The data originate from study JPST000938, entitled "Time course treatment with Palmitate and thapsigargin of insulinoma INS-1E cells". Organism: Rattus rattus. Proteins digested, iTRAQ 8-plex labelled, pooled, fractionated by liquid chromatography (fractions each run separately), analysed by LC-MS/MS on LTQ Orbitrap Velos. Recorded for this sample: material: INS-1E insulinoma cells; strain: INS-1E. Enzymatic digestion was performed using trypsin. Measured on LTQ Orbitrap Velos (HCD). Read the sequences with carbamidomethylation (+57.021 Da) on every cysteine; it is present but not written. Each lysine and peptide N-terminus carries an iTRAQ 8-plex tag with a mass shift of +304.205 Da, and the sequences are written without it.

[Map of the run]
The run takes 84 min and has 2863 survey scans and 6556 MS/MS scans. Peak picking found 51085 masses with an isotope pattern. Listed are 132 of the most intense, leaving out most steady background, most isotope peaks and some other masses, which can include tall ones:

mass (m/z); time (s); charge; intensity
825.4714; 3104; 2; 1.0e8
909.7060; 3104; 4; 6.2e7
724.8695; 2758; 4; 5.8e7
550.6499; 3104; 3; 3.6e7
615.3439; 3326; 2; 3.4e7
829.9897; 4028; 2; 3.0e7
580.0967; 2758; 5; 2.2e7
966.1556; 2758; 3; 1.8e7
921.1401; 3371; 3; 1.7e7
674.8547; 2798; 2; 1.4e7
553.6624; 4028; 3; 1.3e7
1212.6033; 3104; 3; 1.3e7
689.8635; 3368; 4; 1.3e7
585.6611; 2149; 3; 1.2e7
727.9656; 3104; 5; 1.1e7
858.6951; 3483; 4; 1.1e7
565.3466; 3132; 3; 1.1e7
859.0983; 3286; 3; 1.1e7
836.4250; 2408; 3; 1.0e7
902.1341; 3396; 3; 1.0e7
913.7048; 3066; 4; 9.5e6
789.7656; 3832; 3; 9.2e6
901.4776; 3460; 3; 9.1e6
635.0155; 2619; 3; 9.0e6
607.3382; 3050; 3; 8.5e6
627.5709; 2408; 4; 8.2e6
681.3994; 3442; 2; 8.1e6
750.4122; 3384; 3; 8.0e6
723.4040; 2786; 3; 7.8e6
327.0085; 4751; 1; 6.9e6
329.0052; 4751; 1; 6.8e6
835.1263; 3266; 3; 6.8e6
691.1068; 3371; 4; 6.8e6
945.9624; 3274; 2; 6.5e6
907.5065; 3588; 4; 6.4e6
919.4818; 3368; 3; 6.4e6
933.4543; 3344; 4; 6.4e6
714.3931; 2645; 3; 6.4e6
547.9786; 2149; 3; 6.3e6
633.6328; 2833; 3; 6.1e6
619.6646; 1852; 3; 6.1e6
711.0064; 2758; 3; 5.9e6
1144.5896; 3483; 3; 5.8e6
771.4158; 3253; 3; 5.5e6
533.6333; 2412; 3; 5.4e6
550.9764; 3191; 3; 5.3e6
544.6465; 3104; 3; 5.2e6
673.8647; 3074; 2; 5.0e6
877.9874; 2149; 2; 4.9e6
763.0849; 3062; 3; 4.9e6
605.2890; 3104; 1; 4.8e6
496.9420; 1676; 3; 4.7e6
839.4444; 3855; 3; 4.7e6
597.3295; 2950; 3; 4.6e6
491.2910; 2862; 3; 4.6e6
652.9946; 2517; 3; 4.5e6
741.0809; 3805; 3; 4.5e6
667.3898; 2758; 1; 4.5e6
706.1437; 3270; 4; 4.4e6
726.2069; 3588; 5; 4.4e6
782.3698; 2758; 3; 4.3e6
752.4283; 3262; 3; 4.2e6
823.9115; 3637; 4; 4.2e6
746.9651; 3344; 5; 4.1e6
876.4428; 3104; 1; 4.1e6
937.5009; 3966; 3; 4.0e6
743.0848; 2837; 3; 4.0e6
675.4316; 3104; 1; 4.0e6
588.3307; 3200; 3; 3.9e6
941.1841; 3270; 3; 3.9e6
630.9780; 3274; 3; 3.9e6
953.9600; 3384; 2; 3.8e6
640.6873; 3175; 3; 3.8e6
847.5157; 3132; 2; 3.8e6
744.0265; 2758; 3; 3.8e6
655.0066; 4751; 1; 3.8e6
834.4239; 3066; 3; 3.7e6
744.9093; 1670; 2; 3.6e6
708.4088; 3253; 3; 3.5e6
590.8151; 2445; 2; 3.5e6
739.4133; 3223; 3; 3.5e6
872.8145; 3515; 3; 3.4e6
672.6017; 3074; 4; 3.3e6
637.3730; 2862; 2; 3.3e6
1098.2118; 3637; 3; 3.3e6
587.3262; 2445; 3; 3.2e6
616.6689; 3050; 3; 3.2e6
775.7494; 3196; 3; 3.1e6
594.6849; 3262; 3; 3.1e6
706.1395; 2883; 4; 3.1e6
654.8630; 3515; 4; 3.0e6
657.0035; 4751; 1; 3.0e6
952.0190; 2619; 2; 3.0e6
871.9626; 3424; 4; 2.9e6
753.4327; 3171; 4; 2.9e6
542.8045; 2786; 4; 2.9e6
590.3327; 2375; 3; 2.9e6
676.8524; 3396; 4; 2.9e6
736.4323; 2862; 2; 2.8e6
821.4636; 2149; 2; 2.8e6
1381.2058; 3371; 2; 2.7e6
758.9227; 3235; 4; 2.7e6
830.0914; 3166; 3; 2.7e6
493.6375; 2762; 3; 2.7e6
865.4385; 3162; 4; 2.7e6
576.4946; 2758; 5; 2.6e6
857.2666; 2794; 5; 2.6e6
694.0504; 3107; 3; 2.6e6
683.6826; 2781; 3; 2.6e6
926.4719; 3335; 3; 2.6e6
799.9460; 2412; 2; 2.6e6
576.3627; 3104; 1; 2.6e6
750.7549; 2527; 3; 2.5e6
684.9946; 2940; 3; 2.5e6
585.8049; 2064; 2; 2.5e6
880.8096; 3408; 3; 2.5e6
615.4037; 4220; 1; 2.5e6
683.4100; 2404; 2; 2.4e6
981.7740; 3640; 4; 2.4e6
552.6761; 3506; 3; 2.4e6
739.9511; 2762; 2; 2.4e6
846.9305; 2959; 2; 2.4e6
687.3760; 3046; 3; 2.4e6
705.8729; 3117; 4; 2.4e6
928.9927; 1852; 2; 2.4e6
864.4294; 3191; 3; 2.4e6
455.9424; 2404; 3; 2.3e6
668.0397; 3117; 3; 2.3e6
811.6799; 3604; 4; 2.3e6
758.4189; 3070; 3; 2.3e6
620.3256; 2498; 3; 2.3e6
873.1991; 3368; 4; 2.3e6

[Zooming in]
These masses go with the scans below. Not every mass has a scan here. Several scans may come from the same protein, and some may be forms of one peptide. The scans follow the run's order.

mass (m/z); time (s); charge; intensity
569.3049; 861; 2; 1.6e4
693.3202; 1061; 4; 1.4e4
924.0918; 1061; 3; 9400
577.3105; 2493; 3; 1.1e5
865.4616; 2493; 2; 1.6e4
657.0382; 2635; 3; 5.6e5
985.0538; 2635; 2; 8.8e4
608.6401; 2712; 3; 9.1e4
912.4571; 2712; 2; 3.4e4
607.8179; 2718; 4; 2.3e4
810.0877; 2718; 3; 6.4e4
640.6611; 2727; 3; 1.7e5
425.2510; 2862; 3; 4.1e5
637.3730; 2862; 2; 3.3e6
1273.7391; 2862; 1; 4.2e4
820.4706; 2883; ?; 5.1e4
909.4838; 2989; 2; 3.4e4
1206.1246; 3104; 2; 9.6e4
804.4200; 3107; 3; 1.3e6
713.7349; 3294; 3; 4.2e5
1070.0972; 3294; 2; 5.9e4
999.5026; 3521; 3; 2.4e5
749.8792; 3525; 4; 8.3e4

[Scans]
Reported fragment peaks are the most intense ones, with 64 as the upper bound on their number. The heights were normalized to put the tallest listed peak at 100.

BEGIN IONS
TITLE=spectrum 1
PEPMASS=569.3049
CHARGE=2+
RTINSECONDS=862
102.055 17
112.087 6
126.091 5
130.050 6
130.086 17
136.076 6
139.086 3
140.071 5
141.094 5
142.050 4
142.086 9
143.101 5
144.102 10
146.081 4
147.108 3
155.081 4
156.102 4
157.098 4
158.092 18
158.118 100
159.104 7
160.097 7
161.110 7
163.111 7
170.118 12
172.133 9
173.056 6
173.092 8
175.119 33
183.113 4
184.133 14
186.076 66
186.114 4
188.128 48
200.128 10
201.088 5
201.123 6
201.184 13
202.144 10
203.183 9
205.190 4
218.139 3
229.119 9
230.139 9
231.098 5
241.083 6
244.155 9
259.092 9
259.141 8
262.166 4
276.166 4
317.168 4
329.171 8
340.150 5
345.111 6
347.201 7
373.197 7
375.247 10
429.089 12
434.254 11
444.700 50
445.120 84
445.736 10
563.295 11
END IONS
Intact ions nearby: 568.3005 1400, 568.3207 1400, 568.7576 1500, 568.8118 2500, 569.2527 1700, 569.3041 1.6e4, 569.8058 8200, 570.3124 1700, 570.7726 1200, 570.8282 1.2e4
Proposed sequence: EEVEATR [probable, 90%]
Source protein: Large ribosomal subunit protein mL37 (Mrpl37, Q6AXT0, Rattus norvegicus) (or a close relative)
Labelled peaks: 102.055 -> E immonium | 112.087 -> R-NH3 immonium | 158.092 -> y1-NH3 | 175.119 -> y1 | 259.141 -> y2-NH3 | 276.166 -> y2 | 347.201 -> y3 | 434.254 -> b1 | 563.295 -> b2

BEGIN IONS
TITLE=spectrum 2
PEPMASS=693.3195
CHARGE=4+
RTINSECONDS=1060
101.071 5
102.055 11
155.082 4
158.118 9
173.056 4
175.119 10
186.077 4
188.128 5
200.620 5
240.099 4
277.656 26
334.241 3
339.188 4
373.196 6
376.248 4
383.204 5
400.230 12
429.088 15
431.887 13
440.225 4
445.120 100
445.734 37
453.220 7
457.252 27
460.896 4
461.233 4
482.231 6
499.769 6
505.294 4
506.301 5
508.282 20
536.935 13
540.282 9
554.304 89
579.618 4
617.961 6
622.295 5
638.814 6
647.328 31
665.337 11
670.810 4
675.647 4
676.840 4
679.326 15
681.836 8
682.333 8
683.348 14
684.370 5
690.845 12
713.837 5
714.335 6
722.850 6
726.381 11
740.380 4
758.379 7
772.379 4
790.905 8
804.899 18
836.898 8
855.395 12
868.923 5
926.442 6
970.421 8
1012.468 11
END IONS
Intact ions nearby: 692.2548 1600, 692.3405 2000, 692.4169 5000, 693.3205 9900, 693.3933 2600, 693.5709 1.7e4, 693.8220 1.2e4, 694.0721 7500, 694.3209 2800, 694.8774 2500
Proposed sequence: ARM[+15.9949]REDYDSVEQDGDEPGPQR [secure, 99%]
Source protein: RNA-binding protein 8A (Rbm8a, Q27W01, Rattus norvegicus)
Labelled peaks: 101.071 -> Q immonium | 102.055 -> E immonium | 175.119 -> y1 | 200.620 -> y3^2+ | 277.656 -> y5^2+ | 376.248 -> b1 | 383.204 -> y3-NH3 | 400.230 -> y3 | 440.225 -> y4-NH3 | 453.220 -> b8^3+ | 457.252 -> y4 | 482.231 -> b9^3+ | 540.282 -> b6^2+ | 554.304 -> y5 | 665.337 -> y6-H2O | 670.810 -> b8-NH3^2+ | 679.326 -> b8^2+ | 683.348 -> y6 | 713.837 -> b9-H2O^2+ | 714.335 -> b9-NH3^2+ | 722.850 -> b9^2+ | 772.379 -> b10^2+ | 836.898 -> b11^2+ | 855.395 -> y8 | 970.421 -> y9

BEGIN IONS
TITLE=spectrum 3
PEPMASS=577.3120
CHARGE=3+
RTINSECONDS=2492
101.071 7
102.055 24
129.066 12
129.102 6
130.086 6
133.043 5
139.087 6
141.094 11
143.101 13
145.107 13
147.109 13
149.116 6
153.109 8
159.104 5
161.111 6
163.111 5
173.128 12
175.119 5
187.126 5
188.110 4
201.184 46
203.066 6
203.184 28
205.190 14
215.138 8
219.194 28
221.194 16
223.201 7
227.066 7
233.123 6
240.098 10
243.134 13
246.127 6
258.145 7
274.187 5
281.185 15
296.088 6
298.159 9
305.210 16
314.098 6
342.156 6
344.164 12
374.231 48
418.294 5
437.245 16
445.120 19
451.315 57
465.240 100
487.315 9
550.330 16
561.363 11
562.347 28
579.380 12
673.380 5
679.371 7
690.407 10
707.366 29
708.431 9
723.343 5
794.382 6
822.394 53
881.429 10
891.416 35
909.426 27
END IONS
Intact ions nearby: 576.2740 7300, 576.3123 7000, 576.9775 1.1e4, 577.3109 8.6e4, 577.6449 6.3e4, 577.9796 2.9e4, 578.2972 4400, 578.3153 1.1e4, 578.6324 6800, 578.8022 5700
Proposed sequence: CLEDSLEQK [secure, 99%]
Source protein: Reticulon-4 (Rtn4, Q9JK11, Rattus norvegicus)
Labelled peaks: 101.071 -> Q immonium | 102.055 -> E immonium | 133.043 -> C(cam) immonium | 203.066 -> int. DS | 215.138 -> int. LE-CO | 243.134 -> int. LE | 305.210 -> whole tag | 437.245 -> a1 | 451.315 -> y1 | 465.240 -> b1 | 550.330 -> a2 | 561.363 -> y2-H2O | 562.347 -> y2-NH3 | 579.380 -> y2 | 679.371 -> a3 | 690.407 -> y3-H2O | 707.366 -> b3 | 708.431 -> y3 | 822.394 -> b4 | 881.429 -> a5 | 891.416 -> b5-H2O | 909.426 -> b5

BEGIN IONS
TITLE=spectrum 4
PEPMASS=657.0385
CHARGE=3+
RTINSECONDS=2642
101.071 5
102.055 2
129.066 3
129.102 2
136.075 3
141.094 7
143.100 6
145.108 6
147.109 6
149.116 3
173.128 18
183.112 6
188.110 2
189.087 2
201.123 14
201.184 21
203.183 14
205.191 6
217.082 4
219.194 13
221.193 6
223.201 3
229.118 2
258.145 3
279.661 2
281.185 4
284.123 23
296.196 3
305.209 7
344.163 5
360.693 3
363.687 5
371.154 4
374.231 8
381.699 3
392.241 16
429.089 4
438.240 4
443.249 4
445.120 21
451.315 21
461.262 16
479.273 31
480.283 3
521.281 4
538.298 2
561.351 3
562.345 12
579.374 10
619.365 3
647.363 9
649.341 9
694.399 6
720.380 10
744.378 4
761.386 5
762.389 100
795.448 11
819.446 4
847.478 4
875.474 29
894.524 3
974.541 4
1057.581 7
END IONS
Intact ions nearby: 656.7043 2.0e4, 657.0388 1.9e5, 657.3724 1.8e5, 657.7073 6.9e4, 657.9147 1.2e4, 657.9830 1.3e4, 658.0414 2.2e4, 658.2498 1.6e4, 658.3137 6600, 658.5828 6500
Proposed sequence: SSPADLVTVTDQK [secure, 99%]
Source protein: Inositol monophosphatase 1 (Impa1, P97697, Rattus norvegicus)
Labelled peaks: 101.071 -> Q immonium | 173.128 -> int. VT-CO | 183.112 -> int. VT-H2O | 189.087 -> int. TD-CO | 201.123 -> int. VT | 217.082 -> int. TD | 229.118 -> int. DL | 284.123 -> int. PAD | 305.209 -> whole tag | 371.154 -> int. SPAD | 392.241 -> b1 | 451.315 -> y1 | 461.262 -> b2-H2O | 479.273 -> b2 | 480.283 -> b2 isotope | 562.345 -> y2-NH3 | 579.374 -> y2 | 619.365 -> a4 | 647.363 -> b4 | 694.399 -> y3 | 744.378 -> b5-H2O | 762.389 -> b5 | 795.448 -> y4 | 847.478 -> a6 | 875.474 -> b6 | 974.541 -> b7 | 1057.581 -> b8-H2O

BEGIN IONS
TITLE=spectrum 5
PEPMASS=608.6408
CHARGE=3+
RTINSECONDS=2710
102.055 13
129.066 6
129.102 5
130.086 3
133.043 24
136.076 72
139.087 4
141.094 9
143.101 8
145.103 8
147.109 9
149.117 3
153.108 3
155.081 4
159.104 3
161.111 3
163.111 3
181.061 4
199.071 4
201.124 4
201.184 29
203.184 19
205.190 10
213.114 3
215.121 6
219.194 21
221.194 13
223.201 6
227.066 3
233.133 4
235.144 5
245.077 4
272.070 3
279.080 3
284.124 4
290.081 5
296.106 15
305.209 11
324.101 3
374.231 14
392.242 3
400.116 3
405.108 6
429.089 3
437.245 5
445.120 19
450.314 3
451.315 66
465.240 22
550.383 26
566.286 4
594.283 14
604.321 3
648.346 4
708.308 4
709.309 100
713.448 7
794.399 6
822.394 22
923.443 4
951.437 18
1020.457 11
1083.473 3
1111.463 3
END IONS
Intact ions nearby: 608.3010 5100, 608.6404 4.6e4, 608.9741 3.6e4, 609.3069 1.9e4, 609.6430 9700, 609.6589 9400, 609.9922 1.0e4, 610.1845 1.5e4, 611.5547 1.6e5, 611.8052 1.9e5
Proposed sequence: CEDLECYVK [secure, 99%]
Source protein: Large subunit GTPase 1 homolog (Lsg1, Q5BJT6, Rattus norvegicus)
Labelled peaks: 102.055 -> E immonium | 133.043 -> C(cam) immonium | 136.076 -> Y immonium | 227.066 -> int. ED-H2O | 245.077 -> int. ED | 272.070 -> int. EC-H2O | 290.081 -> int. EC | 296.106 -> int. CY-CO | 305.209 -> whole tag | 324.101 -> int. CY | 437.245 -> y4^2+ | 451.315 -> y1 | 465.240 -> b1 | 550.383 -> y2 | 566.286 -> a2 | 594.283 -> b2 | 709.309 -> b3 | 713.448 -> y3 | 794.399 -> a4 | 822.394 -> b4 | 923.443 -> a5 | 951.437 -> b5 | 1083.473 -> a6 | 1111.463 -> b6

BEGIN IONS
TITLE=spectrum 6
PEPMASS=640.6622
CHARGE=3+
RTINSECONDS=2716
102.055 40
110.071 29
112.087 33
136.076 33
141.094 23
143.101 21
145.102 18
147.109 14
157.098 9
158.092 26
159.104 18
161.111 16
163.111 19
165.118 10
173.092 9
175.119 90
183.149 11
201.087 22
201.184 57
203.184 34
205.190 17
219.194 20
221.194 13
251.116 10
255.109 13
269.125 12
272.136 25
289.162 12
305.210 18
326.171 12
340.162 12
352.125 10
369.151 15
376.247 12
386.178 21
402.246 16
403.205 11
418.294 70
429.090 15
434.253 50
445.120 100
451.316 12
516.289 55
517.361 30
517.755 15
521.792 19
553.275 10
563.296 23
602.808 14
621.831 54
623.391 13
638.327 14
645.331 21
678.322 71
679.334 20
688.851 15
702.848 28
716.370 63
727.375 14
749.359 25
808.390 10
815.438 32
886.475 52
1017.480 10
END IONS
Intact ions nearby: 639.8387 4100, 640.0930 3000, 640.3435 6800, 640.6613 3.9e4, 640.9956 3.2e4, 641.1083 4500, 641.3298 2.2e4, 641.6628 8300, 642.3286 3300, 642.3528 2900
Proposed sequence: EEDAERAVAELNNR [secure, 99%]
Source protein: Splicing factor U2AF 26 kDa subunit (U2af1l4, Q7TP17, Rattus norvegicus)
Labelled peaks: 102.055 -> E immonium | 112.087 -> R-NH3 immonium | 158.092 -> y1-NH3 | 173.092 -> int. AE-CO | 175.119 -> y1 | 201.087 -> int. AE | 272.136 -> y2-NH3 | 289.162 -> y2 | 305.210 -> whole tag | 386.178 -> y3-NH3 | 403.205 -> y3 | 434.253 -> b1 | 516.289 -> y4 | 517.755 -> b6^2+ | 521.792 -> y9^2+ | 553.275 -> b7^2+ | 563.296 -> b2 | 602.808 -> b8^2+ | 621.831 -> y11^2+ | 638.327 -> b9^2+ | 645.331 -> y5 | 678.322 -> b3 | 679.334 -> b3 isotope | 702.848 -> b10^2+ | 716.370 -> y6 | 749.359 -> b4 | 815.438 -> y7 | 886.475 -> y8 | 1017.480 -> b6-NH3

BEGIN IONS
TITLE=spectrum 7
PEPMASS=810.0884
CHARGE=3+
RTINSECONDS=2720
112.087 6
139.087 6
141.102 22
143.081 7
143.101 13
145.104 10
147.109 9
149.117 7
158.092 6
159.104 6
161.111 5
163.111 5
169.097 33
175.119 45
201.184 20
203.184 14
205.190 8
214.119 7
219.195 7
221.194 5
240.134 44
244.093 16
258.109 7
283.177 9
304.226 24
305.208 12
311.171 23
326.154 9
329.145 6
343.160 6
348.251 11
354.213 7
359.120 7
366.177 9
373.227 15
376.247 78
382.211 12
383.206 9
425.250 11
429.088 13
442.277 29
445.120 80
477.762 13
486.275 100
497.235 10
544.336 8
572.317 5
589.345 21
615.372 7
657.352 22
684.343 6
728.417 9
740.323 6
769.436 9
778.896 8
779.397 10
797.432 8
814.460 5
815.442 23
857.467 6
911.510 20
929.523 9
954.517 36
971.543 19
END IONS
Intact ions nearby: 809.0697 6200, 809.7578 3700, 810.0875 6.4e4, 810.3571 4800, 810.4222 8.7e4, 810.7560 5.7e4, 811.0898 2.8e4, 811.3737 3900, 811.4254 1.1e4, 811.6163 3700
Proposed sequence: APAAAADAGDVQDPERFPGLR [secure, 99%]
Source protein: Similar to human chromosome 1 open reading frame 198 (C19h1orf198, D3ZY47, Rattus norvegicus)
Labelled peaks: 112.087 -> R-NH3 immonium | 141.102 -> int. PA-CO | 143.081 -> int. AA | 158.092 -> y1-NH3 | 169.097 -> int. PA | 175.119 -> y1 | 214.119 -> int. AAA | 240.134 -> int. PAA | 244.093 -> int. QD | 258.109 -> int. AAD | 305.208 -> whole tag | 311.171 -> int. PAAA | 329.145 -> int. AAAD | 343.160 -> int. DVQ | 348.251 -> a1 | 359.120 -> int. DAGD | 373.227 -> y6^2+ | 376.247 -> b1 | 382.211 -> int. PAAAA | 383.206 -> int. PER | 425.250 -> y4-NH3 | 442.277 -> y4 | 477.762 -> y8-NH3^2+ | 486.275 -> y8^2+ | 497.235 -> int. PAAAAD | 544.336 -> b3 | 572.317 -> y5-NH3 | 589.345 -> y5 | 615.372 -> b4 | 657.352 -> y11^2+ | 684.343 -> int. PERFPG | 728.417 -> y6-NH3 | 778.896 -> y14^2+ | 779.397 -> y14^2+ isotope | 857.467 -> y7-NH3 | 954.517 -> y8-NH3 | 971.543 -> y8

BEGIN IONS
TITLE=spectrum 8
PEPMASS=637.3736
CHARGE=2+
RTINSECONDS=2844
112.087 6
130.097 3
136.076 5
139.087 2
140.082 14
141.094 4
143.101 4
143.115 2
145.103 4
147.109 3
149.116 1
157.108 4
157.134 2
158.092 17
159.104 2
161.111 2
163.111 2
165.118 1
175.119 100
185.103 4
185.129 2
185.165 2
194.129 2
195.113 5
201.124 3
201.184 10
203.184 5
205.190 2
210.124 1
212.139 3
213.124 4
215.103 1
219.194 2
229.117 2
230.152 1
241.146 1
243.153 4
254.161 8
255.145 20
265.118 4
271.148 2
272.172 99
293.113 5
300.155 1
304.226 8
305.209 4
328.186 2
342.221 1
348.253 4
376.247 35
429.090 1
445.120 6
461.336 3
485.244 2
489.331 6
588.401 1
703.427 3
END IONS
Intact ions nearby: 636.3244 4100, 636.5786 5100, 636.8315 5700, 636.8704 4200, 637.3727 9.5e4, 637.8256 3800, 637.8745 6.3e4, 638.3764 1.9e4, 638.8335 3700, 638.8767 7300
Proposed sequence: ALVDLADPR [secure, 99%]
Source protein: Neuroendocrine convertase 1 (Pcsk1, P28840, Rattus norvegicus)
Labelled peaks: 112.087 -> R-NH3 immonium | 157.108 -> y1-H2O | 157.134 -> int. LA-CO | 158.092 -> y1-NH3 | 175.119 -> y1 | 185.129 -> int. LA | 201.124 -> int. DL-CO | 215.103 -> int. VD | 229.117 -> int. DL | 254.161 -> y2-H2O | 255.145 -> y2-NH3 | 272.172 -> y2 | 300.155 -> int. DLA | 305.209 -> whole tag | 328.186 -> int. LVD | 348.253 -> a1 | 376.247 -> b1 | 461.336 -> a2 | 489.331 -> b2 | 588.401 -> b3 | 703.427 -> b4

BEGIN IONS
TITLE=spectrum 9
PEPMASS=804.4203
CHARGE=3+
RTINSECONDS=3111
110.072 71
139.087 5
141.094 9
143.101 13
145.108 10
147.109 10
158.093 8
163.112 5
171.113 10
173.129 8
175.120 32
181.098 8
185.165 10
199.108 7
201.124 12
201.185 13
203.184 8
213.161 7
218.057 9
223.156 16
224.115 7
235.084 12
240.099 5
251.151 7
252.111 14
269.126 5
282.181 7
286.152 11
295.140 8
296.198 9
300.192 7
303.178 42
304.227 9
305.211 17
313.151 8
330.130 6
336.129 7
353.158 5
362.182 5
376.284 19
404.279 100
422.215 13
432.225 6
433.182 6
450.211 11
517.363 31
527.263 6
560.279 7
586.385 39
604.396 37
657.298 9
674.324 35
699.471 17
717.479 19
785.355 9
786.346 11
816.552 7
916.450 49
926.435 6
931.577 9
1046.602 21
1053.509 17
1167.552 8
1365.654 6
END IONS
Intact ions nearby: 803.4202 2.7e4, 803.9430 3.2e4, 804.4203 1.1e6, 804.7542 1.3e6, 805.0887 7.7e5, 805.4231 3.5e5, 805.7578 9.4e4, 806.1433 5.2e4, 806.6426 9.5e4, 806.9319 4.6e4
Proposed sequence: VLSLVDDPTNHIENQEQR [secure, 99%]
Source protein: Large ribosomal subunit protein mL37 (Mrpl37, Q6AXT0, Rattus norvegicus)
Labelled peaks: 110.072 -> H immonium | 158.093 -> y1-NH3 | 171.113 -> int. PT-CO | 173.129 -> int. LS-CO | 175.120 -> y1 | 181.098 -> int. PT-H2O | 185.165 -> int. LV-CO | 199.108 -> int. PT | 201.124 -> int. LS | 213.161 -> int. LV | 223.156 -> int. HI-CO | 224.115 -> int. NH-CO | 251.151 -> int. HI | 252.111 -> int. NH | 282.181 -> int. SLV-H2O | 286.152 -> y2-NH3 | 295.140 -> int. PTN-H2O | 300.192 -> int. SLV | 303.178 -> y2 | 305.211 -> whole tag | 313.151 -> int. PTN | 330.130 -> int. VDD | 353.158 -> int. TNH | 376.284 -> a1 | 404.279 -> b1 | 432.225 -> y3 | 450.211 -> y7-NH3^2+ | 517.363 -> b2 | 527.263 -> y8^2+ | 560.279 -> y4 | 586.385 -> b3-H2O | 604.396 -> b3 | 657.298 -> y5-NH3 | 674.324 -> y5 | 699.471 -> b4-H2O | 717.479 -> b4 | 785.355 -> y6-H2O | 786.346 -> y6-NH3 | 816.552 -> b5 | 916.450 -> y7 | 931.577 -> b6 | 1046.602 -> b7 | 1053.509 -> y8 | 1167.552 -> y9 | 1365.654 -> y11

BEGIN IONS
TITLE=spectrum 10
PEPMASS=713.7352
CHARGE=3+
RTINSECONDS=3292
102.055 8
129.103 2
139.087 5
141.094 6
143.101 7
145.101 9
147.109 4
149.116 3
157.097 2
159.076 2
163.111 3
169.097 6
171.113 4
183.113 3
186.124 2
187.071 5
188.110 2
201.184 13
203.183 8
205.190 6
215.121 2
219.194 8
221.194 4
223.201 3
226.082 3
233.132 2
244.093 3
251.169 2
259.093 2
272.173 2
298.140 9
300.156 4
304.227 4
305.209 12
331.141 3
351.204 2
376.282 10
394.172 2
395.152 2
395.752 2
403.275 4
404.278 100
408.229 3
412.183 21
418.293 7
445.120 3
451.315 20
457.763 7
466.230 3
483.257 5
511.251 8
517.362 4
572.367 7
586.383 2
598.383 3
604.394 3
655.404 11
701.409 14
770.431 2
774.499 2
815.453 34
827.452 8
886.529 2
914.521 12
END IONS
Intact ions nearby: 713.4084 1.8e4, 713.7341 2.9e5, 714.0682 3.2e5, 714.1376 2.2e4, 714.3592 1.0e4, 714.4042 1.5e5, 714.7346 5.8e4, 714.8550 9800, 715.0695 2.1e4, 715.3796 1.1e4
Proposed sequence: VPAENVLGEVGDGFK [secure, 99%]
Source protein: Very long-chain specific acyl-CoA dehydrogenase, mitochondrial (Acadvl, P45953, Rattus norvegicus)
Labelled peaks: 102.055 -> E immonium | 129.103 -> int. VG-CO | 157.097 -> int. VG | 159.076 -> int. GE-CO | 169.097 -> int. PA | 171.113 -> int. LG | 187.071 -> int. GE | 226.082 -> int. EN-H2O | 244.093 -> int. EN | 298.140 -> int. PAE | 300.156 -> int. LGE | 305.209 -> whole tag | 376.282 -> a1 | 404.278 -> b1 | 412.183 -> int. PAEN | 451.315 -> y1 | 511.251 -> int. PAENV | 572.367 -> b3 | 598.383 -> y2 | 655.404 -> y3 | 701.409 -> b4 | 770.431 -> y4 | 815.453 -> b5 | 827.452 -> y5 | 886.529 -> a6 | 914.521 -> b6

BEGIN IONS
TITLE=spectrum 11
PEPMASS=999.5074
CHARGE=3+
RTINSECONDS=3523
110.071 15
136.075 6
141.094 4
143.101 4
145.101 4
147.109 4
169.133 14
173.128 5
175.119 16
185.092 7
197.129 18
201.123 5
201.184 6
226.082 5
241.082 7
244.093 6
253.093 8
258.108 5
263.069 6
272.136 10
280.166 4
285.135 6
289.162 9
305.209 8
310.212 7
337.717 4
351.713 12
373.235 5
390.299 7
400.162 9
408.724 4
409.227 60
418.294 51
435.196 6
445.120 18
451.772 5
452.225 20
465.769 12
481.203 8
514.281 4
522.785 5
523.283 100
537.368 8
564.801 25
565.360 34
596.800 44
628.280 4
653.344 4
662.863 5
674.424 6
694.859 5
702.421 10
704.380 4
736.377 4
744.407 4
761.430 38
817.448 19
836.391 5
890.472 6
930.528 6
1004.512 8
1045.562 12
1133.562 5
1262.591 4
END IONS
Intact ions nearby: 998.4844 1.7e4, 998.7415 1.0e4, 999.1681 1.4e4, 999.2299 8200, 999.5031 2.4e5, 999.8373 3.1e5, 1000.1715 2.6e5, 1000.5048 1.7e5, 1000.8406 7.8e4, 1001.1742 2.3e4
Proposed sequence: IFHDLDM[+15.9949]LTTVQEENEPVIYNR [probable, 90%]
Source protein: Serine beta-lactamase-like protein LACTB, mitochondrial (Lactb, D3ZFJ6, Rattus norvegicus)
Labelled peaks: 110.071 -> H immonium | 136.075 -> Y immonium | 169.133 -> int. PV-CO | 173.128 -> int. TV-CO | 175.119 -> y1 | 197.129 -> int. PV | 201.123 -> int. TV | 226.082 -> int. EN-H2O | 244.093 -> int. EN | 253.093 -> int. HD | 258.108 -> int. QE | 263.069 -> int. DM[+15.9949] | 272.136 -> y2-NH3 | 285.135 -> int. FH | 289.162 -> y2 | 305.209 -> whole tag | 310.212 -> int. PVI | 351.713 -> b3^2+ | 390.299 -> a1 | 400.162 -> int. FHD | 409.227 -> b4^2+ | 418.294 -> b1 | 435.196 -> y3-NH3 | 452.225 -> y3 | 465.769 -> b5^2+ | 481.203 -> int. HDLD | 514.281 -> b6-H2O^2+ | 523.283 -> b6^2+ | 537.368 -> a2 | 565.360 -> b2 | 596.800 -> b7^2+ | 653.344 -> b8^2+ | 674.424 -> a3 | 694.859 -> b9-H2O^2+ | 702.421 -> b3 | 744.407 -> y6-NH3 | 761.430 -> y6 | 817.448 -> b4 | 890.472 -> y7 | 930.528 -> b5 | 1004.512 -> y8 | 1045.562 -> b6 | 1133.562 -> y9 | 1262.591 -> y10

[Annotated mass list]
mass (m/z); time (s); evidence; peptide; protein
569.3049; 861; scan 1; EEVEATR; Mrpl37 (or a close relative)
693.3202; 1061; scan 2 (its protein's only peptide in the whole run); ARM[+15.9949]REDYDSVEQDGDEPGPQR; Rbm8a (rests on one peptide)
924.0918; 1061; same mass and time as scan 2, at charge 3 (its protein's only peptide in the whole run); ARM[+15.9949]REDYDSVEQDGDEPGPQR; Rbm8a (rests on one peptide)
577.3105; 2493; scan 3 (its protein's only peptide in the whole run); CLEDSLEQK; Rtn4 (rests on one peptide)
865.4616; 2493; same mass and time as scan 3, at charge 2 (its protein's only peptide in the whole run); CLEDSLEQK; Rtn4 (rests on one peptide)
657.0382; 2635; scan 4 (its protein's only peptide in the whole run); SSPADLVTVTDQK; Impa1 (rests on one peptide)
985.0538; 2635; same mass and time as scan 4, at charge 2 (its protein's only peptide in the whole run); SSPADLVTVTDQK; Impa1 (rests on one peptide)
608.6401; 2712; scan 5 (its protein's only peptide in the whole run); CEDLECYVK; Lsg1 (rests on one peptide)
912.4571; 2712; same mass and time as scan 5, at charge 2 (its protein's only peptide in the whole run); CEDLECYVK; Lsg1 (rests on one peptide)
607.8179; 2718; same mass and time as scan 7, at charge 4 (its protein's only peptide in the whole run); APAAAADAGDVQDPERFPGLR; C19h1orf198 (rests on one peptide)
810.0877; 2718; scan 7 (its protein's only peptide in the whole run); APAAAADAGDVQDPERFPGLR; C19h1orf198 (rests on one peptide)
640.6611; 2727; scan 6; EEDAERAVAELNNR; U2af1l4
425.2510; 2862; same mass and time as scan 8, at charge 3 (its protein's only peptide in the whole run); ALVDLADPR; Pcsk1 (rests on one peptide)
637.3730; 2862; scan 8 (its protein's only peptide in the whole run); ALVDLADPR; Pcsk1 (rests on one peptide)
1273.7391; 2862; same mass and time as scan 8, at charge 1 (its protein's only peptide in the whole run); ALVDLADPR; Pcsk1 (rests on one peptide)
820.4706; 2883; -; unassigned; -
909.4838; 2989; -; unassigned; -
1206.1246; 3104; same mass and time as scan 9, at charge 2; VLSLVDDPTNHIENQEQR; Mrpl37
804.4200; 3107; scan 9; VLSLVDDPTNHIENQEQR; Mrpl37
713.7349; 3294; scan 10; VPAENVLGEVGDGFK; Acadvl
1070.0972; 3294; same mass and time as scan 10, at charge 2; VPAENVLGEVGDGFK; Acadvl
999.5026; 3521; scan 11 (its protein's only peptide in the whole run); IFHDLDM[+15.9949]LTTVQEENEPVIYNR; Lactb (rests on one peptide)
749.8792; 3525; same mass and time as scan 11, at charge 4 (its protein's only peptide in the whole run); IFHDLDM[+15.9949]LTTVQEENEPVIYNR; Lactb (rests on one peptide)

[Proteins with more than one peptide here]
- Scans 1 and 9: 2 peptides of Large ribosomal subunit protein mL37 (Mrpl37, Q6AXT0, Rattus norvegicus). These scans cover residues 136-153 and 243-249 of its 423 residues. 1 of the peptides could also come from a close relative.